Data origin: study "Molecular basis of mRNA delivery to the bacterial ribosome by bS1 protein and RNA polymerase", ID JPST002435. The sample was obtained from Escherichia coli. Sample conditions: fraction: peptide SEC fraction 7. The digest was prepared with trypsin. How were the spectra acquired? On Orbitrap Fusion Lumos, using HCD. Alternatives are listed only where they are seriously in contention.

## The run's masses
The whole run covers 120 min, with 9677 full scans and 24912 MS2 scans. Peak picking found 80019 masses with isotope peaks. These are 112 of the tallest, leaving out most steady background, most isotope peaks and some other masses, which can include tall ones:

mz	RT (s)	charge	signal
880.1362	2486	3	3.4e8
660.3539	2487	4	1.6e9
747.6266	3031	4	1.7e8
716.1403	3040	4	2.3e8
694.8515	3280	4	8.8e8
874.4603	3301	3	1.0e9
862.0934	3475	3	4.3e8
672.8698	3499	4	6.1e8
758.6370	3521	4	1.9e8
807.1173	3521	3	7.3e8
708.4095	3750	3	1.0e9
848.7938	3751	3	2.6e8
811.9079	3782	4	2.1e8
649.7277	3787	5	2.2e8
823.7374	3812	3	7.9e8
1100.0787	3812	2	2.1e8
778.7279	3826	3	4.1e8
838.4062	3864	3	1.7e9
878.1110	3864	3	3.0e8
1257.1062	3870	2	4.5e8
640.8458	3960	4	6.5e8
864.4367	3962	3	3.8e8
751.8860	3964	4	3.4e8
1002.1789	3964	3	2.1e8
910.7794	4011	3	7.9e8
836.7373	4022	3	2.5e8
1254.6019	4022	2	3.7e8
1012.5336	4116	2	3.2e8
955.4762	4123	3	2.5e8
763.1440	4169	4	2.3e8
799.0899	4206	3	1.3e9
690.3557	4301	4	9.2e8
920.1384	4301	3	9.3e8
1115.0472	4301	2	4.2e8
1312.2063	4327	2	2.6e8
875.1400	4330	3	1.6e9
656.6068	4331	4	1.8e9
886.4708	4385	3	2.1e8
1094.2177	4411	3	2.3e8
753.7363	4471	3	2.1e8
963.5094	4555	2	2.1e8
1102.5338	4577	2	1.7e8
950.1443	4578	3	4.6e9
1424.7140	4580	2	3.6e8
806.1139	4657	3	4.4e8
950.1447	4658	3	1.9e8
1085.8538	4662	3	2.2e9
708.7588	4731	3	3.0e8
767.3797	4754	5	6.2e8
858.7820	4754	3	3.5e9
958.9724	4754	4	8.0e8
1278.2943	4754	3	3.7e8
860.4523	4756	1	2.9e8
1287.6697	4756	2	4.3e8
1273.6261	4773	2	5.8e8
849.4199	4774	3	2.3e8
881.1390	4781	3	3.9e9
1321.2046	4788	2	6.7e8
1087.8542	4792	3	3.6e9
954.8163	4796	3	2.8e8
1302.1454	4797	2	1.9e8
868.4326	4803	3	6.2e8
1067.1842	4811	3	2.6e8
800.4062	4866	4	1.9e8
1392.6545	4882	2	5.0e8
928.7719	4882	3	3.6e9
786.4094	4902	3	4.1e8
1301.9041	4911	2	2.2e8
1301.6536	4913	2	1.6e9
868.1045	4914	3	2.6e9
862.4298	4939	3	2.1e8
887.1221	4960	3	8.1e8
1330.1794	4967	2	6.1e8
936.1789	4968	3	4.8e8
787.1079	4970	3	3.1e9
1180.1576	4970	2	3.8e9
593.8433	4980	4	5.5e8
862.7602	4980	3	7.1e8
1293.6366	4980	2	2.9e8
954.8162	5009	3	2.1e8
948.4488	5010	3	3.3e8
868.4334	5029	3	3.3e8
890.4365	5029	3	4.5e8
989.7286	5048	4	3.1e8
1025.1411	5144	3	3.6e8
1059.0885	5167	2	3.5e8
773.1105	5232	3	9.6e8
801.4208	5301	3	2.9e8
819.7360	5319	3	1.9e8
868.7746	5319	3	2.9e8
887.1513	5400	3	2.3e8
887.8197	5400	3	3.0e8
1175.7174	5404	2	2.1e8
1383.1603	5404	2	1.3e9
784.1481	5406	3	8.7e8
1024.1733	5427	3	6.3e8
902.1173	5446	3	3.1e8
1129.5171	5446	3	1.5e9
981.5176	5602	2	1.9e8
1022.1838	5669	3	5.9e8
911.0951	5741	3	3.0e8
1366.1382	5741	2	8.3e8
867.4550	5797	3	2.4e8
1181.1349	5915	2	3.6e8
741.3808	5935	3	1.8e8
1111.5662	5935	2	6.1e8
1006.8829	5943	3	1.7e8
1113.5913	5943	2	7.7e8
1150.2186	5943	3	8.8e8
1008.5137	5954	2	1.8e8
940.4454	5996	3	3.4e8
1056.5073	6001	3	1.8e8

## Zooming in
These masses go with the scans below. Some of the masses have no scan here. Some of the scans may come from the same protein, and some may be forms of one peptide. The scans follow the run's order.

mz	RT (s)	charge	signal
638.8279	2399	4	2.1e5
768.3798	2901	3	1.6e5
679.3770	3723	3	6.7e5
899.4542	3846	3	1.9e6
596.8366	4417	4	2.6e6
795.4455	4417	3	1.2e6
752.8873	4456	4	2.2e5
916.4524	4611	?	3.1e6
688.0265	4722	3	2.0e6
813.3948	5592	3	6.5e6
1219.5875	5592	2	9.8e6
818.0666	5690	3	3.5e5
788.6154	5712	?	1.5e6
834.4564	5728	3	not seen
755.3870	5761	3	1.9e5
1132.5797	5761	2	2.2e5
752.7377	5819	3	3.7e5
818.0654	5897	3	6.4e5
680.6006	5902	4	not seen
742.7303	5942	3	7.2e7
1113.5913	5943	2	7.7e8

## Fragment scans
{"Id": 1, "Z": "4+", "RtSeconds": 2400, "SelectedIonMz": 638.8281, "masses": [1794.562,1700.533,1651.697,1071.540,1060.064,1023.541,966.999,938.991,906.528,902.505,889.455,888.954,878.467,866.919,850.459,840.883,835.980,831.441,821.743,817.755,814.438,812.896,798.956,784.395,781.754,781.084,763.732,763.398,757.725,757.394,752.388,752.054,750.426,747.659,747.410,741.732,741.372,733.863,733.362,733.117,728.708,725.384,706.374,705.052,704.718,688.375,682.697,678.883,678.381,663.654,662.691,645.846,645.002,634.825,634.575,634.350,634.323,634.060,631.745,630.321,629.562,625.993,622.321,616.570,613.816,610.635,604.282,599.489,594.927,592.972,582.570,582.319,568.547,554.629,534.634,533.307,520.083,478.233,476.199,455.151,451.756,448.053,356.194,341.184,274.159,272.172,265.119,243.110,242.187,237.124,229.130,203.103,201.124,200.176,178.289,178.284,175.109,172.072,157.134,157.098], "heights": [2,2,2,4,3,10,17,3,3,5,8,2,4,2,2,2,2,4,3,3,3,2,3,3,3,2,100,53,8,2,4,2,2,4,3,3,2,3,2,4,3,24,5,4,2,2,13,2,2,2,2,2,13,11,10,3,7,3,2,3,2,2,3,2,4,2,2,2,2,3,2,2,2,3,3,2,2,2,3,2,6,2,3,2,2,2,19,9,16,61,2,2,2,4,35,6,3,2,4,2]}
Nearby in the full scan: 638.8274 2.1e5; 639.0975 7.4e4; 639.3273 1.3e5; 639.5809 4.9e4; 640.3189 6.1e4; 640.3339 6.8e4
First choice: TYNGALGVDIHEKDHPTILEMAK
Confidence in the match: 99%
From: Alkaline phosphatase (phoA, P00634)
Fragment matches:
ion	m/z
internal-GV	157.098
internal-NG	172.072
y2-NH3	201.124
a2	237.124
internal-NGA	243.110
b2	265.119
internal-NGAL	356.194
y8++	451.756
y4	478.233
y14+++	554.629
y15+++	592.972
y16+++	625.993
precursor-H2O++++	634.323
precursor-NH3++++	634.575
precursor-NH3++++ 13C	634.825
y17+++	645.002
y18+++	682.697
y12++	706.374
y20+++	725.384
y21+++	763.398
y21+++ 13C	763.732
y22+++	817.755
y14++	831.441
y15++	888.954
y8	902.505
y17++	966.999
y18++	1023.541

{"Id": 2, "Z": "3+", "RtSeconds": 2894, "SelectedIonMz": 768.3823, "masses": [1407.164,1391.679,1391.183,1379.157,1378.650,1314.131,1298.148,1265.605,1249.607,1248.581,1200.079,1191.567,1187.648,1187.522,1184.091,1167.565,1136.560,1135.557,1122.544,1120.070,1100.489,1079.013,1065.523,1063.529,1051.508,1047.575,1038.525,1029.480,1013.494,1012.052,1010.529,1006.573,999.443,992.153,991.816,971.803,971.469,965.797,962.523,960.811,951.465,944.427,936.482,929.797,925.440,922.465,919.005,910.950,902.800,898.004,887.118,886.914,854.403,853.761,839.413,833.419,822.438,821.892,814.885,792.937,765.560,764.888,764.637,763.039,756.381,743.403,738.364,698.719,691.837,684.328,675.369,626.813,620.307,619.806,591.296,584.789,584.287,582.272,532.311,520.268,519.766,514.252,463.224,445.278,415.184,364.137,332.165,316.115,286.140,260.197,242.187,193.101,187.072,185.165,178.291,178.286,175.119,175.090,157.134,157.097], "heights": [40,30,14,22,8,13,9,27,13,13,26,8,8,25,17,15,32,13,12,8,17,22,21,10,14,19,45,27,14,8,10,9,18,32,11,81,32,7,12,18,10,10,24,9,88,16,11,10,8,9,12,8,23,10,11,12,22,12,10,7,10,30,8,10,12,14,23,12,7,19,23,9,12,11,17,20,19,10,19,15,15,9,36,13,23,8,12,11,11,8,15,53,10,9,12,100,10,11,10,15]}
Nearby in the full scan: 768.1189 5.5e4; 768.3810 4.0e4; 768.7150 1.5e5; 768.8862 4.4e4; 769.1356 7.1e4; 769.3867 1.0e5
First choice: RPPSSDVDAIEAENFE(me)SGGALK
Confidence in the match: 90%
From: ECF RNA polymerase sigma-E factor (rpoE, P0AGB8)
Fragment matches:
ion	m/z
y2-H2O	242.187
y2	260.197
internal-VDA	286.140
y5	445.278
b9++	463.224
b10++	519.766
b10++ 13C	520.268
y6	532.311
b11++	584.287
b11++ 13C	584.789
b12++	619.806
b12++ 13C	620.307
y7	675.369
b13++	684.328
b15++	814.885
y8	822.438
b8	854.403
b9	925.440
y9	936.482
a10	1010.529
b10	1038.525
y10	1065.523
b21++	1079.013
y11	1136.560
b11	1167.565
y12-NH3	1248.581
y12	1265.605

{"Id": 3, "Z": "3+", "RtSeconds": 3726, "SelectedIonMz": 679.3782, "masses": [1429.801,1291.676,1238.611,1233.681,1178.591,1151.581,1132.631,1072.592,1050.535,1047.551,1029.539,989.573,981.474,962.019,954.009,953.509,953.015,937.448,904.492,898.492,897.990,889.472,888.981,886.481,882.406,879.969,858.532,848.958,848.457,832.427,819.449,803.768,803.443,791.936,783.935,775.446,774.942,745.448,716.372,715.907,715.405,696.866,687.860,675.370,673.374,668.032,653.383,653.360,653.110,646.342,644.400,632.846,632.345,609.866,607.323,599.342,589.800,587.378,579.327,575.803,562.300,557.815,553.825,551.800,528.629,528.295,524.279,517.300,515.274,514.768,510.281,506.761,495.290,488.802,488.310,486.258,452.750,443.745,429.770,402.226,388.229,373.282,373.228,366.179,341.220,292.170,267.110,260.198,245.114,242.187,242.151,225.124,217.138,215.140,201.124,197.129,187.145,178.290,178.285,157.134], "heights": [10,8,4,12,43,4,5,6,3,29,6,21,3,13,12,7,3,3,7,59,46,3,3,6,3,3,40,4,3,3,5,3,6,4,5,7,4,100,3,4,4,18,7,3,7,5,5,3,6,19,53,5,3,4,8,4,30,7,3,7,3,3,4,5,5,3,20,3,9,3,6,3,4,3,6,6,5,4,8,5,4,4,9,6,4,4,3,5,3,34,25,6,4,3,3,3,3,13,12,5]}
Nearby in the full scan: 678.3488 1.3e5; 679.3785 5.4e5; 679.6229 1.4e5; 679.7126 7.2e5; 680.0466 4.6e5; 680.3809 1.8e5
First choice: IQVEHPVTE(me)MITGVDLIK
Confidence in the match: 90%
From: Biotin carboxylase (accC, P24182)
Fragment matches:
ion	m/z
y3++	187.145
internal-PV	197.129
internal-VT	201.124
internal-IT	215.140
b2-NH3	225.124
b2	242.151
y2-H2O	242.187
internal-TE(me)	245.114
y2	260.198
internal-EH	267.110
b3	341.220
internal-VEH	366.179
y7++	373.228
y3	373.282
b7++	402.226
y8++	429.770
b8-H2O++	443.745
b8++	452.750
y4	488.310
y9++	495.290
b9-H2O++	515.274
b9++	524.279
y10-H2O++	557.815
a5	579.327
y5	587.378
b10++	589.800
b5	607.323
y6	644.400
b11++	646.342
precursor-H2O+++	673.374
b12-H2O++	687.860
b12++	696.866
y13++	715.405
y13++ 13C	715.907
b13-H2O++	716.372
y7	745.448
a7	775.446
y14++	783.935
b7	803.443
b15++	832.427
y15++	848.457
y15++ 13C	848.958
y8	858.532
b16-H2O++	879.969
b8-H2O	886.481
y16-NH3++	889.472
y16++	897.990
y16++ 13C	898.492
b8	904.492
y17-H2O++	953.015
y17-NH3++	953.509
y17-NH3++ 13C	954.009
y17++	962.019
y9	989.573
b9-H2O	1029.539
b9	1047.551
y10	1132.631
b10	1178.591
y11	1233.681
b11	1291.676
y13	1429.801

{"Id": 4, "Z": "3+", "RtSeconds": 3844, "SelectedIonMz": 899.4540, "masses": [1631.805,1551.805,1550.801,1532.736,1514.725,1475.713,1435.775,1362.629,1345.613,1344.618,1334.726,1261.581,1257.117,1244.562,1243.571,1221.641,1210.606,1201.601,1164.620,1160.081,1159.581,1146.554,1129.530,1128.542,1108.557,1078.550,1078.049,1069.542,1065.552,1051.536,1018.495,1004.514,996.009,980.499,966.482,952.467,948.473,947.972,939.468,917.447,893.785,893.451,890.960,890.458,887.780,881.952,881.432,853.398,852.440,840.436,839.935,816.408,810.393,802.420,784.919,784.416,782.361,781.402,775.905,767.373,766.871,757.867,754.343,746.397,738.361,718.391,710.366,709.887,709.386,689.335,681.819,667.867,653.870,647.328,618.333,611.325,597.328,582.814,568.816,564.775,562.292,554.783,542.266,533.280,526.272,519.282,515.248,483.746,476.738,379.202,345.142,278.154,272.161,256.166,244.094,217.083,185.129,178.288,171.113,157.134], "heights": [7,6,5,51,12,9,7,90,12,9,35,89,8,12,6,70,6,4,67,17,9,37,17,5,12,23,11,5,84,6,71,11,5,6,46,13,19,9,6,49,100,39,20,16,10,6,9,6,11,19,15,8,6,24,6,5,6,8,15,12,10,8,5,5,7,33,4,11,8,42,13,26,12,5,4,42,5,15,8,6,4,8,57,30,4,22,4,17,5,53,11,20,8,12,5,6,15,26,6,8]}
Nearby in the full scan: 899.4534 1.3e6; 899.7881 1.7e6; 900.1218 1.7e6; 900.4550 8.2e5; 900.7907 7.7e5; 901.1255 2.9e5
First choice: IAAYGPHAANVVGLTDQTDLFYTMK
Confidence in the match: 99%
From: Alkaline phosphatase (phoA, P00634)
Fragment matches:
ion	m/z
a2	157.134
internal-GL	171.113
b2	185.129
internal-TD	217.083
internal-DQ	244.094
b3	256.166
internal-GLT	272.161
y2	278.154
internal-TDQ	345.142
y3	379.202
b10++	483.746
b11++	533.280
y4	542.266
y9-H2O++	564.775
b12++	582.814
b13++	611.325
b14++	667.867
y11++	681.819
y5	689.335
b15-H2O++	709.386
b15-H2O++ 13C	709.887
b7	710.366
b15++	718.391
y12++	738.361
y13-H2O++	757.867
y13++	766.871
y13++ 13C	767.373
b16++	775.905
b8	781.402
y6-H2O	784.416
y6	802.420
y14++	816.408
b17++	839.935
b17++ 13C	840.436
b9	852.440
b18-NH3++	881.952
b18++	890.458
b18++ 13C	890.960
precursor-H2O+++	893.451
precursor-NH3+++	893.785
y7	917.447
b19++	947.972
b10-H2O	948.473
b10	966.482
b20-NH3++	996.009
b20++	1004.514
y8	1018.495
b11	1065.552
b21-NH3++	1069.542
b21++	1078.049
b21++ 13C	1078.550
y9-H2O	1128.542
y9-NH3	1129.530
y9	1146.554
b22++	1159.581
b22++ 13C	1160.081
b12	1164.620
b23-NH3++	1201.601
b13	1221.641
y10-H2O	1243.571
y10-NH3	1244.562
y10	1261.581
b14	1334.726
y11-H2O	1344.618
y11-NH3	1345.613
y11	1362.629
b15	1435.775
y12	1475.713
y13-H2O	1514.725
y13	1532.736
b16	1550.801
b16 13C	1551.805
y14	1631.805

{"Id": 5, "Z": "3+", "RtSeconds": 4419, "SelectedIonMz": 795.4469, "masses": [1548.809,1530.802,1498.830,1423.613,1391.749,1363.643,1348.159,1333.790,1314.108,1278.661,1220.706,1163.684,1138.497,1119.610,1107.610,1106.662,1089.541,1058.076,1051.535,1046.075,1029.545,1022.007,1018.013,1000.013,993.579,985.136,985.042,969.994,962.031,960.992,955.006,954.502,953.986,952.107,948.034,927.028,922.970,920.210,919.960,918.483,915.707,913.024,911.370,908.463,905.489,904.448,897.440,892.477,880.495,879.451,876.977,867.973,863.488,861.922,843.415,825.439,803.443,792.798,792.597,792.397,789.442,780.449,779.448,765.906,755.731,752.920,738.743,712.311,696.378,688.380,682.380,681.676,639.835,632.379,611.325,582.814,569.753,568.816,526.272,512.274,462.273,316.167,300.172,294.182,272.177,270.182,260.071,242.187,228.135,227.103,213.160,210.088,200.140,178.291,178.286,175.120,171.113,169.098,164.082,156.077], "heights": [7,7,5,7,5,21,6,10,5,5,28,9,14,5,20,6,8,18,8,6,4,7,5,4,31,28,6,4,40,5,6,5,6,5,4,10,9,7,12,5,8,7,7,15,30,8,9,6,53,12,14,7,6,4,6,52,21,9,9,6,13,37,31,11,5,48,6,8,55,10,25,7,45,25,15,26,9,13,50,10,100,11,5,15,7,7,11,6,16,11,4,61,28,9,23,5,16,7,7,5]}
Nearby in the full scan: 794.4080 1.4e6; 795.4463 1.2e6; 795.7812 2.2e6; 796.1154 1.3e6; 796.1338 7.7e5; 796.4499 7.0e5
First choice: AVVFDRHPEIGGLLTFGIPAFK
Confidence in the match: 99%
From: Glutamate synthase [NADPH] small chain (gltD, P09832)
Fragment matches:
ion	m/z
internal-PA	169.098
b2	171.113
internal-PE	227.103
internal-IGG	228.135
a3	242.187
b3	270.182
y2	294.182
internal-PAF	316.167
y4	462.273
b9++	526.272
b10++	582.814
b11++	611.325
y6	632.379
b12++	639.835
b6	688.380
b13++	696.378
y20+++	738.743
b14++	752.920
y7	779.448
y15++	780.449
precursor-H2O+++	789.442
b15++	803.443
b7	825.439
b16-H2O++	867.973
b16++	876.977
y8	880.495
b17++	905.489
y17++	927.028
b18++	962.031
y9	993.579
b20++	1046.075
b9	1051.535
y19++	1058.076
y10	1106.662
y20++	1107.610
b21++	1119.610
y11	1163.684
y12	1220.706
b12	1278.661
y13	1333.790
b13	1391.749

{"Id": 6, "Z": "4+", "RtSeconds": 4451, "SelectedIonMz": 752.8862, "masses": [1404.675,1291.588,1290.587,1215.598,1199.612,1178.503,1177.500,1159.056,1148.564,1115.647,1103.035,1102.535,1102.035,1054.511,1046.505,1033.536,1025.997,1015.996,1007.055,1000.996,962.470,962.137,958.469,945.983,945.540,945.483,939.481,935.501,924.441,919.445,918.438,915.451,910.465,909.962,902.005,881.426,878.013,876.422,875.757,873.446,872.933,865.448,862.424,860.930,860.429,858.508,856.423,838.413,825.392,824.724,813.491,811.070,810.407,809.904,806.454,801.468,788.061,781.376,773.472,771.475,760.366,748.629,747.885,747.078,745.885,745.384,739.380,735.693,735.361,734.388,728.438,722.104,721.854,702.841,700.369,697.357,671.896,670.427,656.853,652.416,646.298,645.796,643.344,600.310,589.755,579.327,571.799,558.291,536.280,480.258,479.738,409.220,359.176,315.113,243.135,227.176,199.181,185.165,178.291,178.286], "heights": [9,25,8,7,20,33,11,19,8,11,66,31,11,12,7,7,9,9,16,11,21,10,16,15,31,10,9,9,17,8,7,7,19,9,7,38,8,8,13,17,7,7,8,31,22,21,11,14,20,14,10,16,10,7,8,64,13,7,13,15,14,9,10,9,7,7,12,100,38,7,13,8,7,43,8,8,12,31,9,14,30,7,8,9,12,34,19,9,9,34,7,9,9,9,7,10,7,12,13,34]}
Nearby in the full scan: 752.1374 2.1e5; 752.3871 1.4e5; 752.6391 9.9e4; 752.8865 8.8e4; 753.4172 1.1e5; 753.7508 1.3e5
First choice: KYEYIPALNATPEHIEMMANLVAAYR
Confidence in the match: 90%
From: Ferrochelatase (hemH, Q8XD39)
Fragment matches:
ion	m/z
y3	409.220
y4	480.258
y5	579.327
b5	697.357
b13++	745.885
precursor-NH3++++	748.629
y7	806.454
b7	865.448
y15++	872.933
b17++	1000.996
y18++	1015.996
b19++	1102.035
b20++	1159.056
b21++	1215.598

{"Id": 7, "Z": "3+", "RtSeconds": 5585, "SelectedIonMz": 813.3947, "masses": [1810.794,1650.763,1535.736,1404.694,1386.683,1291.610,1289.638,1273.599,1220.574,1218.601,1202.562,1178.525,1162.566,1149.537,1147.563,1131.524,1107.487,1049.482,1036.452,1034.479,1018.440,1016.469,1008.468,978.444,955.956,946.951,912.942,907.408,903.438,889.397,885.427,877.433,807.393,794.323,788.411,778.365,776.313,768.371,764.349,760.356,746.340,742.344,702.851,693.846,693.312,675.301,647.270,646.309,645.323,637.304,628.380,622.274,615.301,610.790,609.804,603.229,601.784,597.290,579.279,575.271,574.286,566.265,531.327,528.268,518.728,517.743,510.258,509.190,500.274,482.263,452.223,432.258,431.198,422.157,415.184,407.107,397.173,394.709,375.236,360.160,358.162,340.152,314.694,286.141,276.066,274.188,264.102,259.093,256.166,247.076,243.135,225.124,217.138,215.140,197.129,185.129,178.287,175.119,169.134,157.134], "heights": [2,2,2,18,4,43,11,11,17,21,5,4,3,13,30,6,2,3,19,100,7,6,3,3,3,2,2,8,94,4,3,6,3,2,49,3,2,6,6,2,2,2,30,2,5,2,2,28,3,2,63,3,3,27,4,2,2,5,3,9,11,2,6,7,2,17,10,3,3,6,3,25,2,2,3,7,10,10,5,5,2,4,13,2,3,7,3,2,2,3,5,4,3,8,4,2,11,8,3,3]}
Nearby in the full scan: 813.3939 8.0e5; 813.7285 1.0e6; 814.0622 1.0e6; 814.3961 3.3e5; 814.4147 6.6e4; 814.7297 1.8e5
First choice: ELDGLSYEEIAAIMDC(cam)PVGTVR
Confidence in the match: 99%
From: ECF RNA polymerase sigma-E factor (rpoE, P0AGB8)
Fragment matches:
ion	m/z
internal-IA-CO	157.134
internal-PV-CO	169.134
y1	175.119
internal-IA	185.129
internal-PV	197.129
a2	215.140
b2-H2O	225.124
b2	243.135
internal-MD	247.076
internal-IAA	256.166
internal-EE	259.093
y2	274.188
internal-DC(cam)	276.066
internal-LDG	286.141
y6++	314.694
b3-H2O	340.152
b3	358.162
internal-IMD	360.160
y3	375.236
y7++	394.709
b4-H2O	397.173
internal-MDC(cam)	407.107
b4	415.184
internal-YEE	422.157
internal-AIMD	431.198
y4	432.258
y8++	452.223
a5	500.274
internal-SYEE	509.190
b5-H2O	510.258
y9++	517.743
b5	528.268
y5	531.327
y10++	574.286
b6-H2O	597.290
y11++	609.804
b6	615.301
y6	628.380
y12++	645.323
b7-H2O	760.356
b7	778.365
y7	788.411
precursor-H2O+++	807.393
y8-H2O	885.427
b8-H2O	889.397
y8	903.438
b8	907.408
y17-H2O++	946.951
y17++	955.956
y9-H2O	1016.469
b9-H2O	1018.440
y9	1034.479
b9	1036.452
b10-H2O	1131.524
y10	1147.563
b10	1149.537
b11-H2O	1202.562
y11	1218.601
b11	1220.574
b12-H2O	1273.599
y12	1289.638
b12	1291.610
b13-H2O	1386.683
b13	1404.694
b14	1535.736
b15	1650.763
b16	1810.794

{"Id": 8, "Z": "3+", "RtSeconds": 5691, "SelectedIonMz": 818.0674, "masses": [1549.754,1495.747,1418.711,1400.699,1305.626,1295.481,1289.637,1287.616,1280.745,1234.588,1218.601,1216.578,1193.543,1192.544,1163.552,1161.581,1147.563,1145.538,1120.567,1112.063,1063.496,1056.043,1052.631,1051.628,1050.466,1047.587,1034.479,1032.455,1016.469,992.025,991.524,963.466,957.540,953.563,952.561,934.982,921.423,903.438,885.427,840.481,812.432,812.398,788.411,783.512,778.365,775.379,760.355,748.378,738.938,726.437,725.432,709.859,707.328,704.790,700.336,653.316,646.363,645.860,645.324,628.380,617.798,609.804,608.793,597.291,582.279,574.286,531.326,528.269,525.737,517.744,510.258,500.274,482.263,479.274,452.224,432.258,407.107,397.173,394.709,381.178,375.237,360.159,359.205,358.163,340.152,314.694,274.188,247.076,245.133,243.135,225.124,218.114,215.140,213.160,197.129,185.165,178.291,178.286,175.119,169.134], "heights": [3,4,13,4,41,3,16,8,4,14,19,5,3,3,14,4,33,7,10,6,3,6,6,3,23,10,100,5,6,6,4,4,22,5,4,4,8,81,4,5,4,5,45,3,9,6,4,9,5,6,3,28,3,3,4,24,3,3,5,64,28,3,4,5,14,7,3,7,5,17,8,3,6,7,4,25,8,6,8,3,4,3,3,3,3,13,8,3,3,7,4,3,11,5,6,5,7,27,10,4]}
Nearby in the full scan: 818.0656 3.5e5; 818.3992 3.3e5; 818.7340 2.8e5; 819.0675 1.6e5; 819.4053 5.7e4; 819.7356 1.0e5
Relative to scan 7, this peptide measures about 14.02 Da heavier. Shared peaks include scan 7's y9, y9++, y10, y10++, y11, y11++, y12 and y12++. Moved by the same mass: scan 7's b8 to 921.423, b9 to 1050.466, b10 to 1163.552, b11 to 1234.588, b12 to 1305.626.
First choice: ELDGLSYE(me)EIAAIMDC(cam)PVGTVR
Confidence in the match: 80%
Runners-up: ELDGLSYEE(me)IAAIMDC(cam)PVGTVR (prob. 5%)
The peaks do not settle the modification site.
From: ECF RNA polymerase sigma-E factor (rpoE, P0AGB8)
Fragment matches (top candidate):
ion	m/z
internal-PV-CO	169.134
y1	175.119
internal-PV	197.129
a2	215.140
b2-H2O	225.124
b2	243.135
internal-IM	245.133
internal-MD	247.076
y2	274.188
y6++	314.694
b3-H2O	340.152
b3	358.163
internal-IMD	360.159
y3	375.237
y7++	394.709
b4-H2O	397.173
internal-MDC(cam)	407.107
y4	432.258
y8++	452.224
a5	500.274
b5-H2O	510.258
y9++	517.744
b5	528.269
y5	531.326
y10++	574.286
b6-H2O	597.291
y11++	609.804
y6	628.380
y12++	645.324
b7-H2O	760.355
b7	778.365
y7	788.411
precursor-NH3+++	812.398
y8-H2O	885.427
y8	903.438
b8	921.423
y9-H2O	1016.469
b9-H2O	1032.455
y9	1034.479
b9	1050.466
b10-H2O	1145.538
y10	1147.563
b10	1163.552
b11-H2O	1216.578
y11	1218.601
b11	1234.588
b12-H2O	1287.616
y12	1289.637
b12	1305.626
b13-H2O	1400.699
b13	1418.711
b14	1549.754

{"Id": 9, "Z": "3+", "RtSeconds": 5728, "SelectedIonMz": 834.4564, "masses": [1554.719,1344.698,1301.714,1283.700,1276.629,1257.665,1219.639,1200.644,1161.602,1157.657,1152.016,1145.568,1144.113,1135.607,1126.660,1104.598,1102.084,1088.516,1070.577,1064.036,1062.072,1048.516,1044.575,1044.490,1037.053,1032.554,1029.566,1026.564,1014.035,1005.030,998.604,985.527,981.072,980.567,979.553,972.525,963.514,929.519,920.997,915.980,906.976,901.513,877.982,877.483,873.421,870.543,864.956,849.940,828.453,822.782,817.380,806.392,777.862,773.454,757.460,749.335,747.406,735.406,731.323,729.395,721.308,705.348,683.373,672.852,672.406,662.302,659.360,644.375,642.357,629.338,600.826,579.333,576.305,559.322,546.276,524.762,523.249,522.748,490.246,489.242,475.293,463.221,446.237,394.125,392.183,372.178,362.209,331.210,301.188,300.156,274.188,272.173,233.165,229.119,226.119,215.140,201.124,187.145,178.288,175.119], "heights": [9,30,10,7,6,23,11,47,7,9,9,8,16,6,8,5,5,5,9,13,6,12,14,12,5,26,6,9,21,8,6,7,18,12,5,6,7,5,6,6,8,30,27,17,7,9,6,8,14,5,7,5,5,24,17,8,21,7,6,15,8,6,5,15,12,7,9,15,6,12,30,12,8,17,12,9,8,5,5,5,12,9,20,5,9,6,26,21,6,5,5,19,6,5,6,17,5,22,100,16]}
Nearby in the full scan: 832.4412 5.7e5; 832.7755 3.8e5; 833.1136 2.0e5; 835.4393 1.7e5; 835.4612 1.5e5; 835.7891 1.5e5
First choice: TIFIGGGTPSLLSGPAMQTLLDGVR
Confidence in the match: 99%
From: Heme chaperone HemW (hemW, P52062)
Fragment matches:
ion	m/z
y1	175.119
a2	187.145
internal-SL	201.124
b2	215.140
internal-GPA	226.119
internal-LD	229.119
y2	274.188
y3	331.210
b3	362.209
y4	446.237
b4	475.293
y5	559.322
y11++	600.826
y12++	629.338
y6	672.406
y13++	672.852
y14++	729.395
b8	747.406
y7	773.454
precursor-H2O+++	828.453
y17++	877.982
y8	901.513
y20++	985.527
y21-H2O++	1005.030
y21++	1014.035
b11-H2O	1026.564
y9	1032.554
b11	1044.575
y22-NH3++	1062.072
y22++	1070.577
y23-NH3++	1135.607
y23++	1144.113
b12	1157.657
y11	1200.644
y12	1257.665
b14-H2O	1283.700
b14	1301.714
y13	1344.698

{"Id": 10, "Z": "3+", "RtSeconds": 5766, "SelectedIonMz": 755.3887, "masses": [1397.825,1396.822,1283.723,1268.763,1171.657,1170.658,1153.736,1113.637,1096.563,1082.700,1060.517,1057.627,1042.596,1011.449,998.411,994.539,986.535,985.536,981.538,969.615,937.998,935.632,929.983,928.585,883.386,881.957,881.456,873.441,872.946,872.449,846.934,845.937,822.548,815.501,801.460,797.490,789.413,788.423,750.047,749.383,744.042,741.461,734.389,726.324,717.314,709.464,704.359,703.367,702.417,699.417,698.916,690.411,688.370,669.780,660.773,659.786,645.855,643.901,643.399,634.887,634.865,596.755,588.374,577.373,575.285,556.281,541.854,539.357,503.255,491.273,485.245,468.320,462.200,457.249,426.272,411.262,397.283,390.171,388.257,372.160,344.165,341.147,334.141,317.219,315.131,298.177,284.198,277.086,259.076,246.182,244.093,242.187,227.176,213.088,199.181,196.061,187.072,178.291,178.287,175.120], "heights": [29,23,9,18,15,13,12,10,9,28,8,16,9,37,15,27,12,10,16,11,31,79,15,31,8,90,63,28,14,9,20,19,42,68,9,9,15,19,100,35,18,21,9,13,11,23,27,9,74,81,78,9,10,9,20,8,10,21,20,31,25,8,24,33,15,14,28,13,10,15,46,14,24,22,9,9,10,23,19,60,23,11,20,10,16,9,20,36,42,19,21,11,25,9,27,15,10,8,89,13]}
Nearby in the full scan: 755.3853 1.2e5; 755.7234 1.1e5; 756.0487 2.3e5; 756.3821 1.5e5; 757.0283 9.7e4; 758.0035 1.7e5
First choice: EM(ox)LIADGIDPNELLNSLAAVK, carrying a sodium ion in place of a proton (+21.982 Da) at an undetermined site
Confidence in the match: 90%
From: DNA-binding protein H-NS (hns, P0ACG0)
Fragment matches:
ion	m/z
b2-CH4SO	213.088
internal-ADG	244.093
y2	246.182
b2-H2O	259.076
b2	277.086
y3	317.219
internal-PNE	341.147
b3-H2O	372.160
y4	388.257
b3	390.171
internal-ID(na)PN	462.200
b4-H2O	485.245
b4	503.255
b5-H2O	556.281
y6	588.374
y12++	634.865
y7	702.417
y13++	703.367
precursor-H2O+++	749.383
y15++	788.423
y8-H2O	797.490
y8	815.501
y16++	845.937
y17-H2O++	872.449
y17-NH3++	872.946
y17-NH3++ 13C	873.441
y17++	881.456
y17++ 13C	881.957
y9	928.585
y18++	937.998
y19-H2O++	985.536
y19++	994.539
y10	1057.627

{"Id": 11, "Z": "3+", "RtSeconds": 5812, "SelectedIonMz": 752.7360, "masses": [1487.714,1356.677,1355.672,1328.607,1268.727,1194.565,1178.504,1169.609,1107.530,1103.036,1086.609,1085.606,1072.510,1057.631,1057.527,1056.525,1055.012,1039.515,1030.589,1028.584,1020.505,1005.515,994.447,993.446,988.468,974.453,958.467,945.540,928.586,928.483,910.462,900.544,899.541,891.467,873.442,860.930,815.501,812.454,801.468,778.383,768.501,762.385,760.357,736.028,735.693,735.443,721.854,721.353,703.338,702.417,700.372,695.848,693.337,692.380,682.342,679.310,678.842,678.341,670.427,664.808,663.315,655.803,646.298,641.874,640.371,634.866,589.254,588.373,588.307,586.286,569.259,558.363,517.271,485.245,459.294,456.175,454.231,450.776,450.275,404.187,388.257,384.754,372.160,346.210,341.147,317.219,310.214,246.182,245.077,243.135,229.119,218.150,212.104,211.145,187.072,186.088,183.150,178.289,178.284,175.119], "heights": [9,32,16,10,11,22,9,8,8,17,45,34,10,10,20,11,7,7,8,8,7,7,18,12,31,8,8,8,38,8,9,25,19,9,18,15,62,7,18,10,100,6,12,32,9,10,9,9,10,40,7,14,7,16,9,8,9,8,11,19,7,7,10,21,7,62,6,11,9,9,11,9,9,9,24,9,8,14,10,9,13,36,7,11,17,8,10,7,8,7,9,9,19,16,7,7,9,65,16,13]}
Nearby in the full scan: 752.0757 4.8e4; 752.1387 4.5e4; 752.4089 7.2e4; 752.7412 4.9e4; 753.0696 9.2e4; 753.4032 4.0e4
Relative to scan 10, the neutral mass is about 7.96 Da lighter. Recurring here: that scan's y3, y4, y6, y7, y8, y9, y10 and y12++.
First choice: E(me)M(ox)LIADGIDPNELLNSLAAVK
Confidence in the match: 70%
Runners-up: EM(ox)LIAD(me)GIDPNELLNSLAAVK (prob. 10%)
The peaks do not settle the modification site.
From: DNA-binding protein H-NS (hns, P0ACG0), if the peptide is right
Fragment matches (top candidate):
ion	m/z
y2	246.182
y3	317.219
internal-PNE	341.147
y4	388.257
b3	404.187
internal-PNEL	454.231
internal-DPNE	456.175
b4	517.271
b5	588.307
y6	588.373
y12++	634.866
y13++	692.380
y7	702.417
b6	703.338
b7	760.357
y8	815.501
b8	873.442
y9	928.586
b9	988.468
y10	1057.631
y12	1268.727
b12	1328.607

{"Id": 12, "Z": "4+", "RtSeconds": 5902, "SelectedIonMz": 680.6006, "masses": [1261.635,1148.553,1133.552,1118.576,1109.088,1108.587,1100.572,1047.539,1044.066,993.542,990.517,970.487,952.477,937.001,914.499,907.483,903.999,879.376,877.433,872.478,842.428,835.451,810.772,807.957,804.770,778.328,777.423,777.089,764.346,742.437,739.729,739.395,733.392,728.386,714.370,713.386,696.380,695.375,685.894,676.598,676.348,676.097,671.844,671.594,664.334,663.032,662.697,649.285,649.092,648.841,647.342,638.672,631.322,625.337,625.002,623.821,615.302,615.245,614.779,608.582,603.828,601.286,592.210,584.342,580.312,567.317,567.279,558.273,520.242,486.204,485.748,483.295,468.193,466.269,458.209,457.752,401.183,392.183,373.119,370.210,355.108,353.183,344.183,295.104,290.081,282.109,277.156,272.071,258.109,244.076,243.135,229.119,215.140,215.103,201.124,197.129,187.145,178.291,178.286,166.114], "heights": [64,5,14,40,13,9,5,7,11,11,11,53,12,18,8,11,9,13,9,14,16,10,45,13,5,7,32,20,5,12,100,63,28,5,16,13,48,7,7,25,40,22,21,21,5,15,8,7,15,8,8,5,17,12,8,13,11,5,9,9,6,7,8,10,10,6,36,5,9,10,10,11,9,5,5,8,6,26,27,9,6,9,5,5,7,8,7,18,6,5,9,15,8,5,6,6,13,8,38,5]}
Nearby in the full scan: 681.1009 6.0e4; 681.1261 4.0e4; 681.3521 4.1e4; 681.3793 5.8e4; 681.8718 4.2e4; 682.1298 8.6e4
First choice: EC(cam)TLETLEEMLEKLEVVVNERR
Confidence in the match: 99%
From: DNA-binding protein H-NS (hns, P0ACG0)
Fragment matches:
ion	m/z
y2++	166.114
b2-H2O	272.071
b2	290.081
internal-TLE	344.183
b3-H2O	373.119
b4-H2O	486.204
b5-H2O	615.245
y15+++	625.002
y15+++ 13C	625.337
y16+++	662.697
y16+++ 13C	663.032
precursor-H2O++++	676.097
precursor-NH3++++	676.348
precursor-NH3++++ 13C	676.598
y11++	685.894
y17+++	696.380
y18+++	739.395
y18+++ 13C	739.729
y12++	742.437
y19+++	777.089
y19+++ 13C	777.423
y13++	807.957
y20+++	810.772
y14++	872.478
y15++	937.001
y16++	993.542
y17++	1044.066
y18++	1108.587
y18++ 13C	1109.088

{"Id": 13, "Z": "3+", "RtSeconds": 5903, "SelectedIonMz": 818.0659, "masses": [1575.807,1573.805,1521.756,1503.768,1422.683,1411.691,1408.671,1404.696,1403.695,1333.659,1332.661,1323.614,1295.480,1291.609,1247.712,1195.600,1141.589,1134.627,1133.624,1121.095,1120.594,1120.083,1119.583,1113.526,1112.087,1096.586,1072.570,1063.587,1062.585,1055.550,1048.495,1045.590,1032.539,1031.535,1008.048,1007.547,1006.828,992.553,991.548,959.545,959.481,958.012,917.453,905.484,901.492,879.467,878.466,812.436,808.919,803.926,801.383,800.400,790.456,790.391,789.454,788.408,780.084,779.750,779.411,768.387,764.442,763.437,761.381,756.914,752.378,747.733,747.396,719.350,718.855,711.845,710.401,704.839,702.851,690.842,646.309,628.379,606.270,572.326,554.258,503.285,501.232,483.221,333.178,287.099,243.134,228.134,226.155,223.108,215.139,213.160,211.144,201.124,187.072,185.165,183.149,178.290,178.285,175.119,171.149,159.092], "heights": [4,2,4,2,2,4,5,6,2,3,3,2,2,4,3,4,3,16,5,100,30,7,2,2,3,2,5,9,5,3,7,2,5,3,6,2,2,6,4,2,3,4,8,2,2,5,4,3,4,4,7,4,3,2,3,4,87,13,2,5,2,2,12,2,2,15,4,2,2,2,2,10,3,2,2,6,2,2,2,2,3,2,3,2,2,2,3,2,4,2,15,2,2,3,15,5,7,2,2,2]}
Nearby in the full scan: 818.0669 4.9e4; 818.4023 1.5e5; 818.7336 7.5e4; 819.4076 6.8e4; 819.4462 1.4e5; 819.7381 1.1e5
First choice: unassigned

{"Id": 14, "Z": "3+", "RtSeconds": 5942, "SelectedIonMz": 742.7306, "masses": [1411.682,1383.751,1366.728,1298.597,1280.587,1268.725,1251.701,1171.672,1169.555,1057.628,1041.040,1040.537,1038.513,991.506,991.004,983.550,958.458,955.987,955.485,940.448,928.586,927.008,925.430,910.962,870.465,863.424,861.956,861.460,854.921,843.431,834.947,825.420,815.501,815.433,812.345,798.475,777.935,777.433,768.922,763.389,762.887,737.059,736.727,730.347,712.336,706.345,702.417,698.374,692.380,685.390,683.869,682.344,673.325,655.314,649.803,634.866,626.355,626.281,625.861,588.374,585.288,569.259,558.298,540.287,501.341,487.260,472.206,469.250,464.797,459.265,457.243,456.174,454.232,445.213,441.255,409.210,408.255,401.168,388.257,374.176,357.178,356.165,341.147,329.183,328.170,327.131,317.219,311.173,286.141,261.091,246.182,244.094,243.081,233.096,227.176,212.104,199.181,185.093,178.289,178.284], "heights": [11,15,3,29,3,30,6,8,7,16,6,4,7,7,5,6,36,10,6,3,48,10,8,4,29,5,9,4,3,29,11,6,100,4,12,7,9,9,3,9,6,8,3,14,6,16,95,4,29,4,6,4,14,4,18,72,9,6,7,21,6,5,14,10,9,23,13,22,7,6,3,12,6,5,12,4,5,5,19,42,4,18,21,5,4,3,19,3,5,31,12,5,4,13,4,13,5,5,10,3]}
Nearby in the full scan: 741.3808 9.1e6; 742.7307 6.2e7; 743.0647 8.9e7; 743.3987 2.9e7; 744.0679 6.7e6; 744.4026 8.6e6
Compared with scan 10, the neutral mass is about 37.97 Da lighter. The peaks in common include that scan's y3, y4, y6, y7, y8, y9, y10 and y12++.
First choice: EMLIADGIDPNELLNSLAAVK
Confidence in the match: 99%
From: DNA-binding protein H-NS (hns, P0ACG0)
Fragment matches:
ion	m/z
internal-LI-CO	199.181
internal-PN	212.104
internal-LI	227.176
a2	233.096
b2-H2O	243.081
internal-NE	244.094
y2	246.182
b2	261.091
internal-DGI	286.141
y3	317.219
internal-DPN	327.131
internal-PNE	341.147
b3-H2O	356.165
internal-NEL	357.178
b3	374.176
y4	388.257
internal-DGID	401.168
y8++	408.255
internal-PNEL	454.232
internal-DPNE	456.174
a4	459.265
y9++	464.797
b4-H2O	469.250
b4	487.260
y5	501.341
b5-H2O	540.287
b5	558.298
y6	588.374
y12-H2O++	625.861
y12-NH3++	626.355
y12++	634.866
b6-H2O	655.314
b6	673.325
y13-NH3++	683.869
y7-NH3	685.390
y13++	692.380
y7	702.417
b7-H2O	712.336
b7	730.347
precursor-H2O+++	736.727
precursor-NH3+++	737.059
y15-NH3++	768.922
y15++	777.433
y15++ 13C	777.935
y8-NH3	798.475
a8	815.433
y8	815.501
b8-H2O	825.420
y16++	834.947
b8	843.431
y17-H2O++	861.460
y17-NH3++	861.956
y17++	870.465
y18++	927.008
y9	928.586
b9-H2O	940.448
b9	958.458
y19++	983.550
y10	1057.628
b11	1169.555
y11	1171.672
y12-NH3	1251.701
y12	1268.725
b12-H2O	1280.587
b12	1298.597
y13-NH3	1366.728
y13	1383.751
b13	1411.682

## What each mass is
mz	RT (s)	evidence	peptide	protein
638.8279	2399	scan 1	TYNGALGVDIHEKDHPTILEMAK	phoA
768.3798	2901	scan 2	RPPSSDVDAIEAENFE(me)SGGALK	rpoE
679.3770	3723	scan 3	IQVEHPVTE(me)MITGVDLIK	accC
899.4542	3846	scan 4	IAAYGPHAANVVGLTDQTDLFYTMK	phoA
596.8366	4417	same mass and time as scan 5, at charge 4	AVVFDRHPEIGGLLTFGIPAFK	gltD
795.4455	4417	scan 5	AVVFDRHPEIGGLLTFGIPAFK	gltD
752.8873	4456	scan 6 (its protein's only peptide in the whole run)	KYEYIPALNATPEHIEMMANLVAAYR	hemH (rests on one peptide)
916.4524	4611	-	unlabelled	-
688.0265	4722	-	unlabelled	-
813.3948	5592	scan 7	ELDGLSYEEIAAIMDC(cam)PVGTVR	rpoE
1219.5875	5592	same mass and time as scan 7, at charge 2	ELDGLSYEEIAAIMDC(cam)PVGTVR	rpoE
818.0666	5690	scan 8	ELDGLSYE(me)EIAAIMDC(cam)PVGTVR (site uncertain)	rpoE
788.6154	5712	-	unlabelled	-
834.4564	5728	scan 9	TIFIGGGTPSLLSGPAMQTLLDGVR	hemW
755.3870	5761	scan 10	EM(ox)LIADGIDPNELLNSLAAVK plus a sodium ion in place of a proton (+21.982 Da), site not determined	hns
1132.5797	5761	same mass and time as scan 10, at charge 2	EM(ox)LIADGIDPNELLNSLAAVK and a sodium ion in place of a proton (+21.982 Da), position not fixed by the fragments	hns
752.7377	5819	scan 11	E(me)M(ox)LIADGIDPNELLNSLAAVK (uncertain)	hns, if the peptide is right
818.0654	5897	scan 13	unlabelled	-
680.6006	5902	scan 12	EC(cam)TLETLEEMLEKLEVVVNERR	hns
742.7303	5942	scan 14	EMLIADGIDPNELLNSLAAVK	hns
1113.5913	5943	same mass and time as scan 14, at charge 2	EMLIADGIDPNELLNSLAAVK	hns

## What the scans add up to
- Scans 1 and 4: 2 peptides of Alkaline phosphatase (phoA, P00634). These scans cover residues 137-159 and 441-465 of its 471 residues.
- Scans 2, 7 and 8: 2 peptides of ECF RNA polymerase sigma-E factor (rpoE, P0AGB8). These scans cover residues 92-113 and 150-171 of its 191 residues.
- Scans 10, 12 and 14: 2 peptides of DNA-binding protein H-NS (hns, P0ACG0). These scans cover residues 20-41 and 63-83 of its 137 residues. Scan 11 may belong here too.